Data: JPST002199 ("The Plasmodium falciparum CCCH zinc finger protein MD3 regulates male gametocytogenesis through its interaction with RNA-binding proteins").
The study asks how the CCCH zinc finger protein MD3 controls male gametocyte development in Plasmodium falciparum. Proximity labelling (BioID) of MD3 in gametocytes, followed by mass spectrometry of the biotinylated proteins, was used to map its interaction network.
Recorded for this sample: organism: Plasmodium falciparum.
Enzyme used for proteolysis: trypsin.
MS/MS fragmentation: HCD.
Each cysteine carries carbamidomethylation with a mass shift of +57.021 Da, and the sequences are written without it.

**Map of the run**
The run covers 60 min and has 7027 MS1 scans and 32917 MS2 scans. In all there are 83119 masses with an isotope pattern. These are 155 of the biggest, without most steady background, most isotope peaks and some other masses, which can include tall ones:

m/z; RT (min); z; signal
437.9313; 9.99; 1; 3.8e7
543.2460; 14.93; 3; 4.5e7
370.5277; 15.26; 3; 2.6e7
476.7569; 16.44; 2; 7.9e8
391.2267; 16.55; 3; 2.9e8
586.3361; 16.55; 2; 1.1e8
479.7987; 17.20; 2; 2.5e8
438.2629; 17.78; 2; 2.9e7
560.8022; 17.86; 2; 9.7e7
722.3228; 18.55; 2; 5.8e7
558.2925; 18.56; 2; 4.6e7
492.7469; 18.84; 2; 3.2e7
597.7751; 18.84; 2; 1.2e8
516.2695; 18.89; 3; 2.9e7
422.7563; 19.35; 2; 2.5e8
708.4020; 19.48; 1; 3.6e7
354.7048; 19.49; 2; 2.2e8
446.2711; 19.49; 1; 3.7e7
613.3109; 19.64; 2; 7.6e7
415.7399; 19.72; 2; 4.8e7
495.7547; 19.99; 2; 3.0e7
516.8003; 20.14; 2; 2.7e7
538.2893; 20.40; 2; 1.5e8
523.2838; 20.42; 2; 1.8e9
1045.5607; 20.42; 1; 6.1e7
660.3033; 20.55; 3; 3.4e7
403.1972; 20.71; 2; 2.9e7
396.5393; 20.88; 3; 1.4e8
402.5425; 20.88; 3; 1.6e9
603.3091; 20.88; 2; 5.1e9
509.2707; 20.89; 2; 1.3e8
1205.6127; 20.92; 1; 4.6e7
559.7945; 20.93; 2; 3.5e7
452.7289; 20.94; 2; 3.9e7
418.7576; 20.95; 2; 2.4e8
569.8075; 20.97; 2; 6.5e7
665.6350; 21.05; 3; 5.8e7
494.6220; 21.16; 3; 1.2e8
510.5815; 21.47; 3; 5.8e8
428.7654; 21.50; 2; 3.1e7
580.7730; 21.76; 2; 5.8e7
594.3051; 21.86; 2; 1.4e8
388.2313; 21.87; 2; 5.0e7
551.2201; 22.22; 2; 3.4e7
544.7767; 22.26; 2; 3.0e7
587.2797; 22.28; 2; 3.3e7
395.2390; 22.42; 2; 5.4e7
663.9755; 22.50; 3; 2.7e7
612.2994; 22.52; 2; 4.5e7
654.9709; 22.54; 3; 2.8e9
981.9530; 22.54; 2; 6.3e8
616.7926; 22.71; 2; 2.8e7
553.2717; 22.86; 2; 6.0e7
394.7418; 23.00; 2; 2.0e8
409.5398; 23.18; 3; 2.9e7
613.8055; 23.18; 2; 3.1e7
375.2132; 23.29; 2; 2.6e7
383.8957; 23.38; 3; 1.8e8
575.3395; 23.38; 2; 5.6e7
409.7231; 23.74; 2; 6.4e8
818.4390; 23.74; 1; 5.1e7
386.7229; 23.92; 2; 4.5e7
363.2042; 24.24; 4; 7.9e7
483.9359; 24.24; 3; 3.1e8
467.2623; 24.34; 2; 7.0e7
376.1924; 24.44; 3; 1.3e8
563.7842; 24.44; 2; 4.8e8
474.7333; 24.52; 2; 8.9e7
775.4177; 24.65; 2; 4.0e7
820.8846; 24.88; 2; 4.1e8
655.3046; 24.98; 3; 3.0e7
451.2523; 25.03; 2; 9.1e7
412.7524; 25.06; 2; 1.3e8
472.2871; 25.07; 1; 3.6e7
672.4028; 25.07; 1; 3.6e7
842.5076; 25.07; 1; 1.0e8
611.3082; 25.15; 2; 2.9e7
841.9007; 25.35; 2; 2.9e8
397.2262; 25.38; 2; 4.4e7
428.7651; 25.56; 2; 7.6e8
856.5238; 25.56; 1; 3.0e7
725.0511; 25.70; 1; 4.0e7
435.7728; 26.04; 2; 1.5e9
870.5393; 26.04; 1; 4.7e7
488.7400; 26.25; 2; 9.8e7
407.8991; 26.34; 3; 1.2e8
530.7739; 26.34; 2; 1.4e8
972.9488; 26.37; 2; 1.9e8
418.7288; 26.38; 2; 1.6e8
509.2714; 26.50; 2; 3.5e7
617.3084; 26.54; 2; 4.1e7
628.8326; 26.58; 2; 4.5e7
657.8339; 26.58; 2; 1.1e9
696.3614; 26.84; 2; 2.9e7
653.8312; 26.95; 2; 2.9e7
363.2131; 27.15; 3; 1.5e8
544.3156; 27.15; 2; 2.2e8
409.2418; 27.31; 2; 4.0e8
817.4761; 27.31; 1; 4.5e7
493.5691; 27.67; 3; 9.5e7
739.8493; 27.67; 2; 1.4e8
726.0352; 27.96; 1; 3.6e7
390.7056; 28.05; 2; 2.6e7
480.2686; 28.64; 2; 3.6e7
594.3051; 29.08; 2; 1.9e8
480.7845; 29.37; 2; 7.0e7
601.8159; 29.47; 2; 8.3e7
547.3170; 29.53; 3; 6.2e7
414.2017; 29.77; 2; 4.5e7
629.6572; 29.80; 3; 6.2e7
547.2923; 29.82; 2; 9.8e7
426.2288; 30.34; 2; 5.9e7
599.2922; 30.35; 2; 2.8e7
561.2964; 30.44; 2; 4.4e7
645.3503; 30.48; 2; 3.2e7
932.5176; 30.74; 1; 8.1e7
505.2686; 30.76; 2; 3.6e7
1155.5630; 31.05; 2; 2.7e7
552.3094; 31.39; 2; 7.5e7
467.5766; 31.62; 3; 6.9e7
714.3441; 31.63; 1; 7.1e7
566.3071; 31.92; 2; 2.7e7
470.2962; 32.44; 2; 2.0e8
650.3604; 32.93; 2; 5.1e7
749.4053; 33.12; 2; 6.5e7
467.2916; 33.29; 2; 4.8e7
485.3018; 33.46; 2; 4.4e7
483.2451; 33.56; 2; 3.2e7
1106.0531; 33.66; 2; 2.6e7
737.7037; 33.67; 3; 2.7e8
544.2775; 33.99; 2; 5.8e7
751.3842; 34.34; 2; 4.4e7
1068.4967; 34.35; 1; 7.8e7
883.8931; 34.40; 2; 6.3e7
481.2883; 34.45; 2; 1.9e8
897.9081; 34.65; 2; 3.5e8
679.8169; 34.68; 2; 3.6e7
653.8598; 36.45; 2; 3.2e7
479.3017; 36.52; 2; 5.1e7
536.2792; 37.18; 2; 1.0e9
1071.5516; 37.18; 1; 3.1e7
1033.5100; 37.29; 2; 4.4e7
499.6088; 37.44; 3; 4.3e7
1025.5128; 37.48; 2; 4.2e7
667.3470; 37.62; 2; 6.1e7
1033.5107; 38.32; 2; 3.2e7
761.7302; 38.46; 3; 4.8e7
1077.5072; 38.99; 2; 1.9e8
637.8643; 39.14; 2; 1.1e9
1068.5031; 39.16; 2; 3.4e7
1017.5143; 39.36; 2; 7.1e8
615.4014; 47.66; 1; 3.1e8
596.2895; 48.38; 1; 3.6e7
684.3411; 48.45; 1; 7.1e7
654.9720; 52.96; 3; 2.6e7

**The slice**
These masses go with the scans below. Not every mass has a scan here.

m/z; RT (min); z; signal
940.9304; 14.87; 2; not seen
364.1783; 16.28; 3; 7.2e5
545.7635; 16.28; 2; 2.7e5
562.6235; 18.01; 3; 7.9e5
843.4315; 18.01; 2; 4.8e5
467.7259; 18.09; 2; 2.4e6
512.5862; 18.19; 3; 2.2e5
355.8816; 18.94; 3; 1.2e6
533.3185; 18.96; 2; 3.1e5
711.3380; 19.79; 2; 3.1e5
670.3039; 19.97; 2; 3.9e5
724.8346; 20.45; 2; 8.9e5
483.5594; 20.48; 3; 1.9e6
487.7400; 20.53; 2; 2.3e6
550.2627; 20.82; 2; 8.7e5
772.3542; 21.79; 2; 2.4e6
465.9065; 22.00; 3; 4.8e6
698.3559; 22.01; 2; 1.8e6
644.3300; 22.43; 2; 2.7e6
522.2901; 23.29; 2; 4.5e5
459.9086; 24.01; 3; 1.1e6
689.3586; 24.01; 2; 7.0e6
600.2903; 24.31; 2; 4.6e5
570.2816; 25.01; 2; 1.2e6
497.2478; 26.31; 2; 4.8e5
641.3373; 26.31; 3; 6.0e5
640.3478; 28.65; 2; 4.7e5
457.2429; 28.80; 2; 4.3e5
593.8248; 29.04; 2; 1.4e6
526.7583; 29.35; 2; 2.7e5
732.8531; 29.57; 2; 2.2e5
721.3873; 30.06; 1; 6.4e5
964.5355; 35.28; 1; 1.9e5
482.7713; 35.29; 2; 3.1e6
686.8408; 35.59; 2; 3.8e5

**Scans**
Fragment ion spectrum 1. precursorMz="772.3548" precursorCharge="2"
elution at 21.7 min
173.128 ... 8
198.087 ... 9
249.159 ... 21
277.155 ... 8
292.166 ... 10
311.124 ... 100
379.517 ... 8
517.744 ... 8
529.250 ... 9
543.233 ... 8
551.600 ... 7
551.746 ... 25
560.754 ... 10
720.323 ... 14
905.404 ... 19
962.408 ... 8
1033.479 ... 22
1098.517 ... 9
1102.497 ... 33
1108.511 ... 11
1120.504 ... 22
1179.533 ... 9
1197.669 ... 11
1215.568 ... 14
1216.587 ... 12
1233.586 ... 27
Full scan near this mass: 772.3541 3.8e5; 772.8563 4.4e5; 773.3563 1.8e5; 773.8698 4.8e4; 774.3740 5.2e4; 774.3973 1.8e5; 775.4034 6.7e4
Best hit: YKGGAGGENAGASLYE
ID confidence: 0.90
Fragment assignments:
LY-CO internal: 249.159
LY internal: 277.155
b2+: 292.166
y2+: 311.124
b13-H2O++: 551.746
b13++: 560.754
b8+: 720.323
b10+: 905.404
b12+: 1033.479
b13-H2O+: 1102.497
b13+: 1120.504
b14-H2O+: 1215.568
b14+: 1233.586

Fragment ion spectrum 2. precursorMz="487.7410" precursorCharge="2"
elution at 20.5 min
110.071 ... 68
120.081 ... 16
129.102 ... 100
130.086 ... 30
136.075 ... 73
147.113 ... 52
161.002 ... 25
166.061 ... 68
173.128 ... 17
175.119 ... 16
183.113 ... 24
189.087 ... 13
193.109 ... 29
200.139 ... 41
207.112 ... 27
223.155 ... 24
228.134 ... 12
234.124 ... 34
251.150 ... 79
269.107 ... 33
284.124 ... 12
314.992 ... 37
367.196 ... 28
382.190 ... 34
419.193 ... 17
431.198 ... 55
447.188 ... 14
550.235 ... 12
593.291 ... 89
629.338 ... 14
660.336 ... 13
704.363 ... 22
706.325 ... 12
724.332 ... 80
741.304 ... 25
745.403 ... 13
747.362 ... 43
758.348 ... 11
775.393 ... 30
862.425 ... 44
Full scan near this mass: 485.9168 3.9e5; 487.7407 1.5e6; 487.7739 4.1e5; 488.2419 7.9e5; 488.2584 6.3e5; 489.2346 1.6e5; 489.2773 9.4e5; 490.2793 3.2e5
Best hit: IHMPEGYK
ID confidence: 0.99
Fragment assignments:
imm(H): 110.071
y1-H2O+: 129.102
y1-NH3+: 130.086
imm(Y): 136.075
y1+: 147.113
a2+: 223.155
b2+: 251.150
HM internal: 269.107
PEG internal: 284.124
y3+: 367.196
b3+: 382.190
y7++: 431.198
PEGY internal: 447.188
y5+: 593.291
y6-H2O+: 706.325
y6+: 724.332

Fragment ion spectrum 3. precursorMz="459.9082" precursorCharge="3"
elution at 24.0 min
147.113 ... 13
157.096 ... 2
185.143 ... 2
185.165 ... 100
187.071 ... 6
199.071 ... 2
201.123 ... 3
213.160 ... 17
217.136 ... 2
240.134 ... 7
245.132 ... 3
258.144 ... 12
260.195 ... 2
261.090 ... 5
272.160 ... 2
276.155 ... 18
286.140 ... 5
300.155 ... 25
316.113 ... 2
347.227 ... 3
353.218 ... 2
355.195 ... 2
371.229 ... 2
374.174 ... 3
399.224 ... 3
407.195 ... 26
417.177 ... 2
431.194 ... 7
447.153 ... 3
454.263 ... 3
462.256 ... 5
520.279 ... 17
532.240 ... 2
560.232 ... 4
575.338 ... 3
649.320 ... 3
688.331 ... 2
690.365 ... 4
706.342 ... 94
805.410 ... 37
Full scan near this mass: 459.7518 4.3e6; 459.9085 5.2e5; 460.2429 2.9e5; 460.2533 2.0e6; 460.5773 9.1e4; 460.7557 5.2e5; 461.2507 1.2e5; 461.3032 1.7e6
Best hit: EKLTSEDLDSIK
ID confidence: 0.90
Fragment assignments:
y1+: 147.113
b2-H2O+: 240.134
b2+: 258.144
y2+: 260.195
y3+: 347.227
b3-H2O+: 353.218
b3+: 371.229
b4-H2O+: 454.263
y4+: 462.256
y5+: 575.338
y6+: 690.365

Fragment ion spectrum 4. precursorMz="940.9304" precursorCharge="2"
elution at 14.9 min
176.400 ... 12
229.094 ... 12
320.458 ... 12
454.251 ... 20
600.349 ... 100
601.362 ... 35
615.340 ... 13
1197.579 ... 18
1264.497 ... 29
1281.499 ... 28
Best hit: NNNLNDTHNEDPPMKK
ID confidence: 0.60
Other candidates: other (prob. 0.40)
Fragment assignments:
b2+: 229.094
PPMK internal: 454.251
y5+: 600.349
b11-NH3+: 1264.497
b11+: 1281.499

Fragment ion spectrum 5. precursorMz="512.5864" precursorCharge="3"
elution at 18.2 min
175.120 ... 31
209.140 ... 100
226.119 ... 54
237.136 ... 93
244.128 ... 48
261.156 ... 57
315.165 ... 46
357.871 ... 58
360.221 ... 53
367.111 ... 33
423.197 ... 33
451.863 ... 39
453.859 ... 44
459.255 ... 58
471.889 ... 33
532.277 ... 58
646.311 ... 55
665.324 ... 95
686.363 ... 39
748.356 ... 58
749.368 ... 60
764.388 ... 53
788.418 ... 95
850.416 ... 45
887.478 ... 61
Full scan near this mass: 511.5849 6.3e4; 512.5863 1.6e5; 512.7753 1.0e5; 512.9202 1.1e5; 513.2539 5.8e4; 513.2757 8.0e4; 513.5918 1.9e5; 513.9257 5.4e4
Best hit: no confident match
Seems to contain ions of: HVDALEVNK, charge 2, m/z 512.78; its peaks: b2+ 237.136, y2+ 261.156, y3+ 360.221, b4+ 423.197, b6+ 665.324, y7+ 788.418, y8+ 887.478

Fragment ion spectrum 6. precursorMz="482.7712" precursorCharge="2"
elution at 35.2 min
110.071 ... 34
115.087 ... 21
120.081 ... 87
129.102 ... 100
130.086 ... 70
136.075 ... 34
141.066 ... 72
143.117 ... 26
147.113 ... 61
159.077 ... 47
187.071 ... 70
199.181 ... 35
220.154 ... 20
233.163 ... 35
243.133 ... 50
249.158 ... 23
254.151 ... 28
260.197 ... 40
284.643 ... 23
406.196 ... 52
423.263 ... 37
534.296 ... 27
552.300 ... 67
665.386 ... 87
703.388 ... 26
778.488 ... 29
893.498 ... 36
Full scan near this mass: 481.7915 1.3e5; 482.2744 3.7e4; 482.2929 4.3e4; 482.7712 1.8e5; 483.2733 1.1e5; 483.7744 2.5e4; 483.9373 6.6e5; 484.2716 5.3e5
Best hit: ADLIEYLK
ID confidence: 0.99
Fragment assignments:
y1-H2O+: 129.102
y1-NH3+: 130.086
imm(Y): 136.075
y1+: 147.113
a2+: 159.077
b2+: 187.071
IE internal: 243.133
y2+: 260.197
IEY internal: 406.196
y3+: 423.263
y4-H2O+: 534.296
y4+: 552.300
y5+: 665.386
y7+: 893.498

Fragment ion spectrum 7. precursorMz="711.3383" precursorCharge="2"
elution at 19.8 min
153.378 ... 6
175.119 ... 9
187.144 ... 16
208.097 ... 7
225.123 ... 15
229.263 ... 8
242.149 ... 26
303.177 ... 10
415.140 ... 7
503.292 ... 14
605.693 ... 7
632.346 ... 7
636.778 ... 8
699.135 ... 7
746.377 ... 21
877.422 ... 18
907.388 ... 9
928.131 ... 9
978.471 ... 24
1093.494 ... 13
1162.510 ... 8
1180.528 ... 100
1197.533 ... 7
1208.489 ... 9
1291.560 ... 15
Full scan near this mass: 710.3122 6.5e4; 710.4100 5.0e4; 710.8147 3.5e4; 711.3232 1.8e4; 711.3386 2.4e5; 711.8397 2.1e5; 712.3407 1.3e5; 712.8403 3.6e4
Best hit: IQSDTMNESIQR
ID confidence: 0.99
Fragment assignments:
y1+: 175.119
b2-NH3+: 225.123
b2+: 242.149
y2+: 303.177
y4+: 503.292
y5+: 632.346
y6+: 746.377
y7+: 877.422
y8+: 978.471
y9+: 1093.494
y10-H2O+: 1162.510
y10+: 1180.528
y11-NH3+: 1291.560

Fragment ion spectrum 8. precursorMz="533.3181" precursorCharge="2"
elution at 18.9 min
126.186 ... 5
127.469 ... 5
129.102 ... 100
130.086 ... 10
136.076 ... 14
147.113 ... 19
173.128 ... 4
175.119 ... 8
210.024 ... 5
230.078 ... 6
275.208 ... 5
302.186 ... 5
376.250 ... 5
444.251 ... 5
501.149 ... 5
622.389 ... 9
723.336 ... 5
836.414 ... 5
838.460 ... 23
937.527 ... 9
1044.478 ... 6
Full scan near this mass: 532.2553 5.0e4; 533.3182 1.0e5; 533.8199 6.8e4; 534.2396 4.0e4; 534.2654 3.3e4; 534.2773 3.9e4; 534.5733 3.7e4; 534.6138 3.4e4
Best hit: KVTDVFTKK
ID confidence: 0.99
Fragment assignments:
y1-H2O+: 129.102
y1-NH3+: 130.086
y1+: 147.113
y2+: 275.208
y3+: 376.250
b4+: 444.251
y5+: 622.389
y7+: 838.460
y8+: 937.527

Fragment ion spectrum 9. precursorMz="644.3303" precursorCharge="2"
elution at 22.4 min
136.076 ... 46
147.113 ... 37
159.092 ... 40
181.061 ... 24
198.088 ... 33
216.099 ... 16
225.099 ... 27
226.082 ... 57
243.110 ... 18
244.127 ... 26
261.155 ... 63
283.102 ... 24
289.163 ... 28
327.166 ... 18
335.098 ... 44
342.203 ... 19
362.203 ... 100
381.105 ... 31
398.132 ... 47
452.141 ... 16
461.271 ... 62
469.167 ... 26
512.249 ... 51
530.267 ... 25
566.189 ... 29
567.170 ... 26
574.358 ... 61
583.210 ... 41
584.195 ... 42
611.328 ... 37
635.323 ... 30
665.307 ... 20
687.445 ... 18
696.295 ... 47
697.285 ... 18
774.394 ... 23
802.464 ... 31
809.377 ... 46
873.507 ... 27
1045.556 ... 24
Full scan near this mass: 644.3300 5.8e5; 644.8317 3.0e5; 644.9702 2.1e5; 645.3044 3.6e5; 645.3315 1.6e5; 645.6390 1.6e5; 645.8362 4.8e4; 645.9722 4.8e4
Best hit: QNGDADIIVTNK
ID confidence: 0.99
Fragment assignments:
y1+: 147.113
TN-H2O internal: 198.088
TN internal: 216.099
b2-H2O+: 225.099
b2-NH3+: 226.082
b2+: 243.110
y2-NH3+: 244.127
y2+: 261.155
b3-NH3+: 283.102
DII internal: 342.203
y3+: 362.203
b4-NH3+: 398.132
y4+: 461.271
b5-NH3+: 469.167
y5+: 574.358
b6-H2O+: 583.210
b6-NH3+: 584.195
precursor-H2O++: 635.323
y6+: 687.445
b7-H2O+: 696.295
b7-NH3+: 697.285
y7+: 802.464
b8-H2O+: 809.377
y8+: 873.507
y10+: 1045.556

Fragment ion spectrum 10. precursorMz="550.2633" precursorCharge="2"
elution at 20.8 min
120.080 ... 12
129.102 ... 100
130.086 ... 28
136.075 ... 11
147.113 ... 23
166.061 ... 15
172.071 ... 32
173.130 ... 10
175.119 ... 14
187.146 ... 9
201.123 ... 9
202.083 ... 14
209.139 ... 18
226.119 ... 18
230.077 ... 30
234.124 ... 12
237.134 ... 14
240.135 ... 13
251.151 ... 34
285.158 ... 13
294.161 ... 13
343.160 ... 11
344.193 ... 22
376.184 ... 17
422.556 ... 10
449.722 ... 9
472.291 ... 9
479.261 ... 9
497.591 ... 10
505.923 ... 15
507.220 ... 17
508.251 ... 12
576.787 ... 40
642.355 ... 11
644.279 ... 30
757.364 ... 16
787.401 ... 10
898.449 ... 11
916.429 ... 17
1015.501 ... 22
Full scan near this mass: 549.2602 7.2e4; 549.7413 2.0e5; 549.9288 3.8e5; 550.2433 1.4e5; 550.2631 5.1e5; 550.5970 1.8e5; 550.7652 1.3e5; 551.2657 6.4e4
Best hit: NDIIHMNDK
ID confidence: 0.99
Fragment assignments:
y1-H2O+: 129.102
y1-NH3+: 130.086
y1+: 147.113
a2+: 202.083
b2+: 230.077
b3+: 343.160
y3+: 376.184
DIIH internal: 479.261
y4+: 507.220
y5+: 644.279
y6+: 757.364

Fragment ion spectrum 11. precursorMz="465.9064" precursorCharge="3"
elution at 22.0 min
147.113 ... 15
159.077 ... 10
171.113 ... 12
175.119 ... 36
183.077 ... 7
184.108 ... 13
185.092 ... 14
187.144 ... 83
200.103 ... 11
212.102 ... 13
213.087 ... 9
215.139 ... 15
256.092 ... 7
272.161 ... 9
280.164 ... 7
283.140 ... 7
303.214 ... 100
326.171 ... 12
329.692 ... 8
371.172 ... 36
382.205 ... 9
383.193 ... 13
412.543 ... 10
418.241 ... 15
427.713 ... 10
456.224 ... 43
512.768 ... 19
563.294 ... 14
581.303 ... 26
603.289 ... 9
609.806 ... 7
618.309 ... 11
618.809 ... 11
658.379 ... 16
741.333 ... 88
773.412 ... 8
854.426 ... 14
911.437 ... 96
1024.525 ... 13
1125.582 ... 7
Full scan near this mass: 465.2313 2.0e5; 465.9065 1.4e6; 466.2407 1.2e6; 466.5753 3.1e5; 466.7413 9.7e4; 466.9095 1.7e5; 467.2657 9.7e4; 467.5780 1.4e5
Best hit: AAQTIGICYDKR
ID confidence: 0.98
Fragment assignments:
IG internal: 171.113
y1+: 175.119
TI-CO internal: 187.144
AQ internal: 200.103
TI internal: 215.139
TIG internal: 272.161
y2+: 303.214
y5++: 371.172
y3+: 418.241
y6++: 427.713
y7++: 456.224
y8++: 512.768
y9++: 563.294
y4+: 581.303
y10-H2O++: 618.309
y10-NH3++: 618.809
y5+: 741.333
y6+: 854.426
y7+: 911.437
y8+: 1024.525
y9+: 1125.582

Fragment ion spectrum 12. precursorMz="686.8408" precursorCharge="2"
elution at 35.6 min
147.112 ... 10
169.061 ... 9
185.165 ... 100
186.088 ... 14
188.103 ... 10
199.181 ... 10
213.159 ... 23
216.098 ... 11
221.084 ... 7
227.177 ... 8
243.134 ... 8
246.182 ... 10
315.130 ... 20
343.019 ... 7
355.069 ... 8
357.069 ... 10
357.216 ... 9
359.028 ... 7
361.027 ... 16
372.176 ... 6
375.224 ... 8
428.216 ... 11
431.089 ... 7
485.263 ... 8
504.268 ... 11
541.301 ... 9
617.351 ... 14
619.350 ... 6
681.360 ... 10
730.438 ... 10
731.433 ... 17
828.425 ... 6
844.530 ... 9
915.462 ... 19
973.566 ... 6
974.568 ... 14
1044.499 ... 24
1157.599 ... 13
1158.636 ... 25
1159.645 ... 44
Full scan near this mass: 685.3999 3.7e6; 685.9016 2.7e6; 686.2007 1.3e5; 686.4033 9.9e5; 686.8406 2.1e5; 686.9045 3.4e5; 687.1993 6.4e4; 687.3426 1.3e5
Best hit: NTLESFIYETR
ID confidence: 0.99
Fragment assignments:
a2+: 188.103
b2+: 216.098
y5+: 681.360
y6+: 828.425
y7+: 915.462
y8+: 1044.499
y9+: 1157.599

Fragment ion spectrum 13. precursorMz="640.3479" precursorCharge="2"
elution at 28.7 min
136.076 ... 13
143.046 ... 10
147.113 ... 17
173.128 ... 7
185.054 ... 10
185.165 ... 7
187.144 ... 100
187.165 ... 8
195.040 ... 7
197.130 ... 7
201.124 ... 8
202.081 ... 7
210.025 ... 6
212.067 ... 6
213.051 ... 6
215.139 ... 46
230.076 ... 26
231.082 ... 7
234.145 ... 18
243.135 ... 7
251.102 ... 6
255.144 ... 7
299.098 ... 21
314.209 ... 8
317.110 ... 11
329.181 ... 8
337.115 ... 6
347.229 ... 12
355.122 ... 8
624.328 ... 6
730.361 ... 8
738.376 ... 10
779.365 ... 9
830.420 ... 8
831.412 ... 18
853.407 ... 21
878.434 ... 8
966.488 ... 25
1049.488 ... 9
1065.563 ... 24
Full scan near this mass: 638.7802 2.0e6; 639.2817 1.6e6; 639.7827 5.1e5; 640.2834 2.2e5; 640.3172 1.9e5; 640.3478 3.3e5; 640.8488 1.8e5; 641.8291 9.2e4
Best hit: TIVIDNGSGYIK
ID confidence: 0.99
Fragment assignments:
imm(Y): 136.076
y1+: 147.113
a2+: 187.144
b2-H2O+: 197.130
GSG internal: 202.081
b2+: 215.139
DN internal: 230.076
b3+: 314.209
y6+: 624.328
y7+: 738.376
y8+: 853.407
y9+: 966.488
y10+: 1065.563

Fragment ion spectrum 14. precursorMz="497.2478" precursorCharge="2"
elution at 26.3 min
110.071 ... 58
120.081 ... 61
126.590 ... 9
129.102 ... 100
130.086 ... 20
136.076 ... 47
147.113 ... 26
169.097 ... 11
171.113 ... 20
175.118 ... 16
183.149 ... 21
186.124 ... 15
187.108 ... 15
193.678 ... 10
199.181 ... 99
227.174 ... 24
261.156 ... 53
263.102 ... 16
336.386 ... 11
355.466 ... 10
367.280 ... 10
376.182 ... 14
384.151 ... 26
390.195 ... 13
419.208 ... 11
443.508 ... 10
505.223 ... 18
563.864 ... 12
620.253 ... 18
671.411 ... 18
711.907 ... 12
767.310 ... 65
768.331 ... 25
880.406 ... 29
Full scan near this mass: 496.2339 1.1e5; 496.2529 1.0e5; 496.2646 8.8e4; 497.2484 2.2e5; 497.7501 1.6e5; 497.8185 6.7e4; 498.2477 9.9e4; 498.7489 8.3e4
Best hit: ILFDEDNK
ID confidence: 0.99
Fragment assignments:
imm(F): 120.081
y1-H2O+: 129.102
y1-NH3+: 130.086
y1+: 147.113
a2+: 199.181
b2+: 227.174
y2+: 261.156
FD internal: 263.102
y3+: 376.182
y4+: 505.223
y5+: 620.253
y6+: 767.310
y7+: 880.406

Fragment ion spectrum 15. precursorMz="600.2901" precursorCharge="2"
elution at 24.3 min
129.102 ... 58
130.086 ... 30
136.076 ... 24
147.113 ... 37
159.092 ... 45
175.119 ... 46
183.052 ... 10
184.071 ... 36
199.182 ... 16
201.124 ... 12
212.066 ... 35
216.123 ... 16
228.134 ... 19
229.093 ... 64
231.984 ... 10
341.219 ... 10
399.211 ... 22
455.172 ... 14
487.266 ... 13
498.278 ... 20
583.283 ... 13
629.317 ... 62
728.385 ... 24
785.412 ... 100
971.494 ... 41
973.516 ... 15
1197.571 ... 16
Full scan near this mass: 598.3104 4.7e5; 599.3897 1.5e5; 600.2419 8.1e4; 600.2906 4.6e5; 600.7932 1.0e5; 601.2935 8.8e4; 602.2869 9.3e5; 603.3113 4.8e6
Best hit: NNWGVMVSHR
ID confidence: 0.99
Fragment assignments:
imm(W): 159.092
y1+: 175.119
b2-NH3+: 212.066
b2+: 229.093
y3+: 399.211
b4-NH3+: 455.172
y4+: 498.278
y5+: 629.317
y6+: 728.385
y7+: 785.412
y8+: 971.494

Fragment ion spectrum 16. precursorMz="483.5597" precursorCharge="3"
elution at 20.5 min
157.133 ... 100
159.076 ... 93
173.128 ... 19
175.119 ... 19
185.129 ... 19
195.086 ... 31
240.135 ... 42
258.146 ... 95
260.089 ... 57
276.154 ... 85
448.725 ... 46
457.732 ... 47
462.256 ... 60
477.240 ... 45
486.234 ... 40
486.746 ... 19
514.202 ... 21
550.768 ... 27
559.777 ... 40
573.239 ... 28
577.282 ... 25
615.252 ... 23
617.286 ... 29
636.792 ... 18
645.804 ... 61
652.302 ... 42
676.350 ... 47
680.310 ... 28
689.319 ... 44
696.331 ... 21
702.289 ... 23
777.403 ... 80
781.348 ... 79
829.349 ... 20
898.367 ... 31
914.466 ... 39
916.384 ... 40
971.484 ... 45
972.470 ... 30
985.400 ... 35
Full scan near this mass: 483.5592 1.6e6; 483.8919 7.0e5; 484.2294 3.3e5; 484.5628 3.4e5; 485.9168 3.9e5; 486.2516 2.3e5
Best hit: ASGDFGHTVDSVEK
ID confidence: 0.99
Fragment assignments:
b2+: 159.076
GH internal: 195.086
y2-H2O+: 258.146
SGD internal: 260.089
y2+: 276.154
y8-H2O++: 448.725
y8++: 457.732
y4+: 462.256
y9-H2O++: 477.240
y9++: 486.234
y10-H2O++: 550.768
y10++: 559.777
y5+: 577.282
y11++: 617.286
y12-H2O++: 636.792
y12++: 645.804
y6+: 676.350
y13-H2O++: 680.310
y13++: 689.319
y7+: 777.403
y8+: 914.466
y9+: 971.484

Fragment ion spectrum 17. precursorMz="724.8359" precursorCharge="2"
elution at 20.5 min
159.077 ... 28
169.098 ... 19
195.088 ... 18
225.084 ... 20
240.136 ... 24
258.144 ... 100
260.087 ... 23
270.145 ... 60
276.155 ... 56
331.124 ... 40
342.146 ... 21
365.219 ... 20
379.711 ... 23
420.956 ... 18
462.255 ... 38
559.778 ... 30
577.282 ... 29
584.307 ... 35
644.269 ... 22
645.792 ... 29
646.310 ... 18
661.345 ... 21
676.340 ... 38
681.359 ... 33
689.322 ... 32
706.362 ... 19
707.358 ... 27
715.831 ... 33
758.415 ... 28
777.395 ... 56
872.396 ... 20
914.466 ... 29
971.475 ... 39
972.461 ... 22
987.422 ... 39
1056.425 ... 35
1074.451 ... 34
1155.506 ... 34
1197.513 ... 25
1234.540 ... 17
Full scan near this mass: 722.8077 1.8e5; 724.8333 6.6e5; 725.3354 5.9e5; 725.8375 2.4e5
Same neutral mass as scan 16, in a different charge state and at about the same time. Recurring here: that scan's y5+, y6+, y7+, y8+, y9+, y10++, y12++ and y13++.
Best hit: ASGDFGHTVDSVEK
ID confidence: 0.99
Fragment assignments:
b2+: 159.077
GH internal: 195.088
y2-H2O+: 258.144
SGD internal: 260.087
y2+: 276.155
b4+: 331.124
y4+: 462.255
y10++: 559.778
y5+: 577.282
y12++: 645.792
y6+: 676.340
y13++: 689.322
precursor-H2O++: 715.831
y7+: 777.395
b9+: 872.396
y8+: 914.466
y9+: 971.475
b10+: 987.422
b11-H2O+: 1056.425
b11+: 1074.451
b12-H2O+: 1155.506

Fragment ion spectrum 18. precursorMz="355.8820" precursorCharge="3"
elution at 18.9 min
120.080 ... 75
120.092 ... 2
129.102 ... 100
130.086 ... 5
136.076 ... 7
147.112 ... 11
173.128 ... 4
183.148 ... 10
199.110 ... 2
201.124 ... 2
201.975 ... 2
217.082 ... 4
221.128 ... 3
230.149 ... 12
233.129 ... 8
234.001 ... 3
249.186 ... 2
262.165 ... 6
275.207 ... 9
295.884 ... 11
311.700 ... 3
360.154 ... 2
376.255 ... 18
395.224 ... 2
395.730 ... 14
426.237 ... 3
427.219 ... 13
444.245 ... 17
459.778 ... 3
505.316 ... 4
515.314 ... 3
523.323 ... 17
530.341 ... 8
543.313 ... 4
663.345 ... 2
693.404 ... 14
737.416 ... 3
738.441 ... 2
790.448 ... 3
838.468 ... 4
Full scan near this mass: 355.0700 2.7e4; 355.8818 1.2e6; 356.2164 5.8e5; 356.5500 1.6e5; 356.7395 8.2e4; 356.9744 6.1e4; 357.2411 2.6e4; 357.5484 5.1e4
Same neutral mass as scan 8, in a different charge state and at about the same time. The peaks in common include that scan's b4+, y1+, y2+, y3+ and y7+.
Best hit: KVTDVFTKK
ID confidence: 0.99
Fragment assignments:
imm(F): 120.080
y1-H2O+: 129.102
y1-NH3+: 130.086
y1+: 147.112
VT-CO internal: 173.128
VT internal: 201.124
TD internal: 217.082
TK internal: 230.149
y4++: 262.165
y2+: 275.207
y5++: 311.700
y3+: 376.255
b4-H2O+: 426.237
b4-NH3+: 427.219
b4+: 444.245
y4-H2O+: 505.316
y4+: 523.323
b5+: 543.313
y6+: 737.416
y7+: 838.468

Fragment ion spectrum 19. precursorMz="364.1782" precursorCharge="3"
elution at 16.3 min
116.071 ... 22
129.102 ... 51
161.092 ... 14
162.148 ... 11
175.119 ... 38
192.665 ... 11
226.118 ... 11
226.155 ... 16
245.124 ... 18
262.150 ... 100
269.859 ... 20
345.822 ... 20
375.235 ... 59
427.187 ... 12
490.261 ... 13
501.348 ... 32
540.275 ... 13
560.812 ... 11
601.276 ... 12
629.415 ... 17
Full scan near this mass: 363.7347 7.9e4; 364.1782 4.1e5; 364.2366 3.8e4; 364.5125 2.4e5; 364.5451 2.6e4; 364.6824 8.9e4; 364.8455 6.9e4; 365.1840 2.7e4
Best hit: PKMDEDISR
ID confidence: 0.99
Fragment assignments:
y1+: 175.119
b2+: 226.155
y2-NH3+: 245.124
y2+: 262.150
y3+: 375.235
y4+: 490.261

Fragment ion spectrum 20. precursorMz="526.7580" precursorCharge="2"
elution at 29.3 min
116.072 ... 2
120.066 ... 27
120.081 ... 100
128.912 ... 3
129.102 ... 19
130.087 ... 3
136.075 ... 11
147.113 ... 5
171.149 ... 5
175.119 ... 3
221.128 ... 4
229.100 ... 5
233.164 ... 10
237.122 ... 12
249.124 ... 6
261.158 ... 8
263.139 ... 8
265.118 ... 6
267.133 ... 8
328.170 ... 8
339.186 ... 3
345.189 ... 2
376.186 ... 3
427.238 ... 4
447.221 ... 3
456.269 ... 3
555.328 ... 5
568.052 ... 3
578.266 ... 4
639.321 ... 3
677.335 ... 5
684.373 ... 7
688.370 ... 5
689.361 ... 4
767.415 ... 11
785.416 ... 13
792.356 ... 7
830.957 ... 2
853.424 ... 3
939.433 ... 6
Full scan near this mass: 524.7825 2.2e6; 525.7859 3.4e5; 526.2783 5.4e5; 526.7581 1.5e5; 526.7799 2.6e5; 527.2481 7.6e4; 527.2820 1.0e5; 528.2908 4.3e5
Best hit: IFDVMGENK
ID confidence: 0.99
Fragment assignments:
imm(F): 120.081
y1-H2O+: 129.102
y1-NH3+: 130.087
y1+: 147.113
a2+: 233.164
b2+: 261.158
b3+: 376.186
y4+: 447.221
y5+: 578.266
y6+: 677.335
b7+: 792.356
y8+: 939.433

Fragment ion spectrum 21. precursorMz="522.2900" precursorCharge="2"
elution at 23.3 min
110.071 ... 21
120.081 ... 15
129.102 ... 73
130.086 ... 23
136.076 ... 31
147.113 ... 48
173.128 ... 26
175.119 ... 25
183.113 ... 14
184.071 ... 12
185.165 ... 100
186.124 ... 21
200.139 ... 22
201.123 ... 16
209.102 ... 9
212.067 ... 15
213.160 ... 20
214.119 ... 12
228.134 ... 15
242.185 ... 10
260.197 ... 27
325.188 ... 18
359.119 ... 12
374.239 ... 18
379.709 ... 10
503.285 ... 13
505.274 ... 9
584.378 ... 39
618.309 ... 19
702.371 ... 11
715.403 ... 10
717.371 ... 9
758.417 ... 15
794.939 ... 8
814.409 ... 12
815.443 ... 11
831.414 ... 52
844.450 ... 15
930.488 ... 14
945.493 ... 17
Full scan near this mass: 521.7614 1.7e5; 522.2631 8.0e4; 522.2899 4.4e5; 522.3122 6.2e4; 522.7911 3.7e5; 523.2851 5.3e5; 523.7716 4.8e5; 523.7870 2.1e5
Best hit: IVNVDQDIK
ID confidence: 0.99
Fragment assignments:
y1-H2O+: 129.102
y1-NH3+: 130.086
y1+: 147.113
a2+: 185.165
b2+: 213.160
y2-H2O+: 242.185
y2+: 260.197
DQD internal: 359.119
y4+: 503.285
y5+: 618.309
y6+: 717.371
y7+: 831.414
y8+: 930.488

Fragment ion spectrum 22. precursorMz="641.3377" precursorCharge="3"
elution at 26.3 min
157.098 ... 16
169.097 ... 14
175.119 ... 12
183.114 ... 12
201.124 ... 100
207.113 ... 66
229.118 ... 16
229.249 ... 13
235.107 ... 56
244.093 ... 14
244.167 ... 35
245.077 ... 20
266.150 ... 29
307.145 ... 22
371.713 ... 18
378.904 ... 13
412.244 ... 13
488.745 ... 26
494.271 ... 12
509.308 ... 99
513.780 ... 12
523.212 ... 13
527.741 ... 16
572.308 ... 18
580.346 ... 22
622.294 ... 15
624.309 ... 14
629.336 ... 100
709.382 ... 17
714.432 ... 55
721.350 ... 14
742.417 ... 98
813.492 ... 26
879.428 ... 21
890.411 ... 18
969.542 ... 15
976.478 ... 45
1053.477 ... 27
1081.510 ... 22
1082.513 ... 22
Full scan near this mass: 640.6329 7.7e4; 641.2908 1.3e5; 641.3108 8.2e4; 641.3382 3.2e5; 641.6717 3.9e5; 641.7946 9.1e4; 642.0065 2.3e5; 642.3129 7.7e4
Best hit: RSASVAGIVGADEEAPPAPK
ID confidence: 0.90
Fragment assignments:
VG internal: 157.098
AP internal: 169.097
GAD internal: 244.093
y2+: 244.167
DE internal: 245.077
APP internal: 266.150
b8++: 371.713
b9-H2O++: 412.244
y5+: 509.308
b6+: 572.308
y6+: 580.346
b7+: 629.336
y7+: 709.382
b8+: 742.417
b19-H2O++: 879.428
b11+: 969.542
y11+: 1081.510
y11+ iso1: 1082.513

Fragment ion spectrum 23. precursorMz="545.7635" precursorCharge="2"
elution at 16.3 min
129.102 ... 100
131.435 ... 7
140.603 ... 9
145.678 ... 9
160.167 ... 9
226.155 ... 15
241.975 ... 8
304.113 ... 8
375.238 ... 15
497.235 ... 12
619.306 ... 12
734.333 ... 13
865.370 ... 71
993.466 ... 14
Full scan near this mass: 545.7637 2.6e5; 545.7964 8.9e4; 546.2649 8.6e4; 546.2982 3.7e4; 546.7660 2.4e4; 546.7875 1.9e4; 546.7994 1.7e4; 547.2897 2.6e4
Best hit: PKMDEDISR
ID confidence: 0.99
Fragment assignments:
b2+: 226.155
y3+: 375.238
y8++: 497.235
y5+: 619.306
y6+: 734.333
y7+: 865.370
y8+: 993.466

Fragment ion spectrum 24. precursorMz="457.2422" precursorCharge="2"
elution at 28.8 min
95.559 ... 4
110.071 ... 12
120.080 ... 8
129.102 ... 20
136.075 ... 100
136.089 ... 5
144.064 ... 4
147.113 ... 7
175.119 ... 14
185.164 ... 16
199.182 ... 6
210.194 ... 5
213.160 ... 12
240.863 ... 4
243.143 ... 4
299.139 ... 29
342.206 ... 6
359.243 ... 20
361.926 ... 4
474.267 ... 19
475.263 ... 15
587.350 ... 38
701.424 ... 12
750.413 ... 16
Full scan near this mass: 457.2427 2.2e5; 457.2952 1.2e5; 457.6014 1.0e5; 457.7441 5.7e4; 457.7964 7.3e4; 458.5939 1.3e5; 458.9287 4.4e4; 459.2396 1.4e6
Best hit: YYIDIAR
ID confidence: 0.99
Fragment assignments:
imm(Y): 136.075
y1+: 175.119
a2+: 299.139
y3+: 359.243
y4+: 474.267
y5+: 587.350
y6+: 750.413

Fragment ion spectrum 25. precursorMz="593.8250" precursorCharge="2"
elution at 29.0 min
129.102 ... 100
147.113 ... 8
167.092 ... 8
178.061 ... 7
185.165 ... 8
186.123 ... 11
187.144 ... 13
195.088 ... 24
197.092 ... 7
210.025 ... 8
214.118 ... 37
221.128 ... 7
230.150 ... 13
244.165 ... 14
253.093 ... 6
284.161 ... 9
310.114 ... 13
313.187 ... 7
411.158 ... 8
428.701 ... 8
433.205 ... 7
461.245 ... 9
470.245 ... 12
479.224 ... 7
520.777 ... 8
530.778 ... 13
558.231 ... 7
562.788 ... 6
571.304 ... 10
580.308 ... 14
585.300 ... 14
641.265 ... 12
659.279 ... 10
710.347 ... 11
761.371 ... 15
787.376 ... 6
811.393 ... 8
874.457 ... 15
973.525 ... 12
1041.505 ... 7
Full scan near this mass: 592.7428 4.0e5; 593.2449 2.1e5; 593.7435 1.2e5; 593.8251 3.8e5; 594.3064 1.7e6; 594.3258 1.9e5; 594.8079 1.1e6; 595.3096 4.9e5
Best hit: VNVLNTLNGDK
ID confidence: 0.99
Fragment assignments:
y1-H2O+: 129.102
y1+: 147.113
a2+: 186.123
b2-NH3+: 197.092
b2+: 214.118
b3+: 313.187
y4+: 433.205
y7+: 761.371
y8+: 874.457
y9+: 973.525

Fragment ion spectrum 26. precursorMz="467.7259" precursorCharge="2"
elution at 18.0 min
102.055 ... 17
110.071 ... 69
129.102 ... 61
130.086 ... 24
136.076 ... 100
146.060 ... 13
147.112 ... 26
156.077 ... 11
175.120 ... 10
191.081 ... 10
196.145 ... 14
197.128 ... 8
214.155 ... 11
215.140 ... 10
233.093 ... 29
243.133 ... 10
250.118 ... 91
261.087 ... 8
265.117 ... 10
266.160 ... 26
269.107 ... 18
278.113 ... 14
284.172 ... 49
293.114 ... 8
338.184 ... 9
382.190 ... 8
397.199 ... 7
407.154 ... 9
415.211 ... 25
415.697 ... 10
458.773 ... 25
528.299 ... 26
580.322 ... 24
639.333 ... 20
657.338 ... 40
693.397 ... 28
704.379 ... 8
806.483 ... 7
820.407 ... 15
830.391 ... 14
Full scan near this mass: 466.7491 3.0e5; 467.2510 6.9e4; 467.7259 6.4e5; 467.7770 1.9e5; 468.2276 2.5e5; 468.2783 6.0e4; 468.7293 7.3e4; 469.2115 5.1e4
Best hit: NYEIMHK
ID confidence: 0.99
Fragment assignments:
imm(E): 102.055
imm(H): 110.071
y1-H2O+: 129.102
y1-NH3+: 130.086
imm(Y): 136.076
y1+: 147.112
EI-CO internal: 215.140
EI internal: 243.133
a2+: 250.118
b2-NH3+: 261.087
YE-CO internal: 265.117
y2-H2O+: 266.160
MH internal: 269.107
b2+: 278.113
y2+: 284.172
YE internal: 293.114
IMH internal: 382.190
y3-H2O+: 397.199
b3+: 407.154
y3+: 415.211
y4+: 528.299
y5-H2O+: 639.333
y5+: 657.338
y6+: 820.407

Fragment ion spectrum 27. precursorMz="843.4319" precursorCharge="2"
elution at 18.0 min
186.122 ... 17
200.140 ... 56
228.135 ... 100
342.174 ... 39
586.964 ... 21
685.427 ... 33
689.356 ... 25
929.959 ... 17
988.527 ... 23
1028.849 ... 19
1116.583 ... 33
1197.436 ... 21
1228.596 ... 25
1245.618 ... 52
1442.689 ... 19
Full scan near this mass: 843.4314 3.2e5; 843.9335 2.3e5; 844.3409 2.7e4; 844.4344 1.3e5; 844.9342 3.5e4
Best hit: NLNVEGAGNKNSNNLK
ID confidence: 0.90
Fragment assignments:
a2+: 200.140
b2+: 228.135
b3+: 342.174
y6+: 689.356
y9+: 988.527
y11+: 1116.583
y12-NH3+: 1228.596
y12+: 1245.618

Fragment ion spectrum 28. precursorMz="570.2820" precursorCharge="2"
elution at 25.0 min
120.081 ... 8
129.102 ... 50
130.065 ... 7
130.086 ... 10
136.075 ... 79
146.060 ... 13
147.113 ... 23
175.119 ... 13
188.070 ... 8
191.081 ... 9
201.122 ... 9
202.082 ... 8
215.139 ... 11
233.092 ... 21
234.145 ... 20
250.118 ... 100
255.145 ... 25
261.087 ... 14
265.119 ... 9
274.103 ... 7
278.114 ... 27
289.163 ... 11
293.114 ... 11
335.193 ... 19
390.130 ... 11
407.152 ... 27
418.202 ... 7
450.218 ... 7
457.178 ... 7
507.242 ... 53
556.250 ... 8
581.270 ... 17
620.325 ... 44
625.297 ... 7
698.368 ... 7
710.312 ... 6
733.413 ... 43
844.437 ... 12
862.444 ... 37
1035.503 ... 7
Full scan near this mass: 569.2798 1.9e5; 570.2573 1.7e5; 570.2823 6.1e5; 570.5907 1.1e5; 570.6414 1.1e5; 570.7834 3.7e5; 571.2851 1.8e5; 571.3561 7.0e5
Best hit: NYELIGDTSK
ID confidence: 0.99
Fragment assignments:
y1-H2O+: 129.102
y1-NH3+: 130.086
imm(Y): 136.075
y1+: 147.113
y2+: 234.145
a2+: 250.118
b2-NH3+: 261.087
YE-CO internal: 265.119
GDT internal: 274.103
b2+: 278.114
YE internal: 293.114
y3+: 335.193
b3-NH3+: 390.130
b3+: 407.152
y4+: 450.218
y5+: 507.242
y6+: 620.325
y7+: 733.413
y8-H2O+: 844.437
y8+: 862.444

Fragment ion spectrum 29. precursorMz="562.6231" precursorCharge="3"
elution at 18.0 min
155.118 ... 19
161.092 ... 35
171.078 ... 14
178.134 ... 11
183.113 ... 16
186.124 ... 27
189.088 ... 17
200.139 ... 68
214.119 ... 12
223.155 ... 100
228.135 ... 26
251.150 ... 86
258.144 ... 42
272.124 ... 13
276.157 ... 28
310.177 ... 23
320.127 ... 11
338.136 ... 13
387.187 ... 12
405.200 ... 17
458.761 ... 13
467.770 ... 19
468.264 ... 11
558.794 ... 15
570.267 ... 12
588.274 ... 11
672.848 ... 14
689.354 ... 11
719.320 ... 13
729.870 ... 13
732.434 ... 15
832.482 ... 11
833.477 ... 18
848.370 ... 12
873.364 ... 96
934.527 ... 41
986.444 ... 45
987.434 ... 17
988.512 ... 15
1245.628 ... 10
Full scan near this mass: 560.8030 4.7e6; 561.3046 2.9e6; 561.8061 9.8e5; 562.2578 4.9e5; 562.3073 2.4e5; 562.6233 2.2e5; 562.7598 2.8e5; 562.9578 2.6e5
The same neutral mass as scan 27, in a different charge state and at about the same time. Shared peaks include scan 27's b2+, y6+, y9+ and y12+.
Best hit: NLNVEGAGNKNSNNLK
ID confidence: 0.90
Fragment assignments:
a2+: 200.139
b2+: 228.135
y11++: 558.794
y13++: 672.848
y6+: 689.354
y14++: 729.870
y9+: 988.512
y12+: 1245.628

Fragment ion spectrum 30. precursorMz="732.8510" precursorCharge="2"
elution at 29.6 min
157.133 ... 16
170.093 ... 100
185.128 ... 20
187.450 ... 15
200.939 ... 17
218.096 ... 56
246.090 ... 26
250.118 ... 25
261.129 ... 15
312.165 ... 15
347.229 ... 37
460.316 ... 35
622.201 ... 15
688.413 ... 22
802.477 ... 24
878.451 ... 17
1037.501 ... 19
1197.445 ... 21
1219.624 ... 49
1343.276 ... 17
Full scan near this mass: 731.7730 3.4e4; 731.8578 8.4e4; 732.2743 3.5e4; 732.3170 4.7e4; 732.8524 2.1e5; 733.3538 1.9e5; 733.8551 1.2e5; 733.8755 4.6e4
Best hit: NMSSNENDIISLK
ID confidence: 0.90
Fragment assignments:
a2+: 218.096
b2+: 246.090
y3+: 347.229
y4+: 460.316
y6+: 688.413
y7+: 802.477
y11+: 1219.624

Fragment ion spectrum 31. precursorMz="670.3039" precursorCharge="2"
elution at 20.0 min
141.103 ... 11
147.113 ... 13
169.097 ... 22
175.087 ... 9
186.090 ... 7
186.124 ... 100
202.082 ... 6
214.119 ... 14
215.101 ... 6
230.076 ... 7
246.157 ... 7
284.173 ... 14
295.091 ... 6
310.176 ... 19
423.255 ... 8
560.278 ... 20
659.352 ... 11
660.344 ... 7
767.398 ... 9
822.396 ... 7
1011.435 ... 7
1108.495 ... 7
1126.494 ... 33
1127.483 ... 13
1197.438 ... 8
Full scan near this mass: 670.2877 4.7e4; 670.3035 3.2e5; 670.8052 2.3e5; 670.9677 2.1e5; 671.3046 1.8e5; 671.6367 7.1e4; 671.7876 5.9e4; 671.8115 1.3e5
Best hit: NVDEDNETIYK
ID confidence: 0.99
Fragment assignments:
y1+: 147.113
a2+: 186.124
DN-CO internal: 202.082
b2+: 214.119
VD internal: 215.101
DN internal: 230.076
y2+: 310.176
y3+: 423.255
y6+: 767.398
y9+: 1126.494

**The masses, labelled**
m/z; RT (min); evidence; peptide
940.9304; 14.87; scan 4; NNNLNDTHNEDPPMKK (uncertain)
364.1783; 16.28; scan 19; PKMDEDISR
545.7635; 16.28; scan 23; PKMDEDISR
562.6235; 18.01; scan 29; NLNVEGAGNKNSNNLK
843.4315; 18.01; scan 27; NLNVEGAGNKNSNNLK
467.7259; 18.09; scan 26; NYEIMHK
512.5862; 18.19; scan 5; unknown
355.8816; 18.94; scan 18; KVTDVFTKK
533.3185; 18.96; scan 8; KVTDVFTKK
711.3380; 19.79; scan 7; IQSDTMNESIQR
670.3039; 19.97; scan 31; NVDEDNETIYK
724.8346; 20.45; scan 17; ASGDFGHTVDSVEK
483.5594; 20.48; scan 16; ASGDFGHTVDSVEK
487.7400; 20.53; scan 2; IHMPEGYK
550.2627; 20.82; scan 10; NDIIHMNDK
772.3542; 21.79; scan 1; YKGGAGGENAGASLYE
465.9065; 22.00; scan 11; AAQTIGICYDKR
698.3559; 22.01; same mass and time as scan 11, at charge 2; AAQTIGICYDKR
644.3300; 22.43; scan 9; QNGDADIIVTNK
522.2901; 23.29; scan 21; IVNVDQDIK
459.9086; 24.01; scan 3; EKLTSEDLDSIK
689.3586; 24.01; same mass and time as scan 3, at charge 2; EKLTSEDLDSIK
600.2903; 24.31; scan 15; NNWGVMVSHR
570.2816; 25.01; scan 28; NYELIGDTSK
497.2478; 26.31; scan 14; ILFDEDNK
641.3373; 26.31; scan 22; RSASVAGIVGADEEAPPAPK
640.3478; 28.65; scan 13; TIVIDNGSGYIK
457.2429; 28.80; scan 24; YYIDIAR
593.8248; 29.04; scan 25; VNVLNTLNGDK
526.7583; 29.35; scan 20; IFDVMGENK
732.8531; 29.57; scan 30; NMSSNENDIISLK
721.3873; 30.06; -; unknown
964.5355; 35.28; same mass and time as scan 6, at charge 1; ADLIEYLK
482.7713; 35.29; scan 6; ADLIEYLK
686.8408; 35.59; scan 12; NTLESFIYETR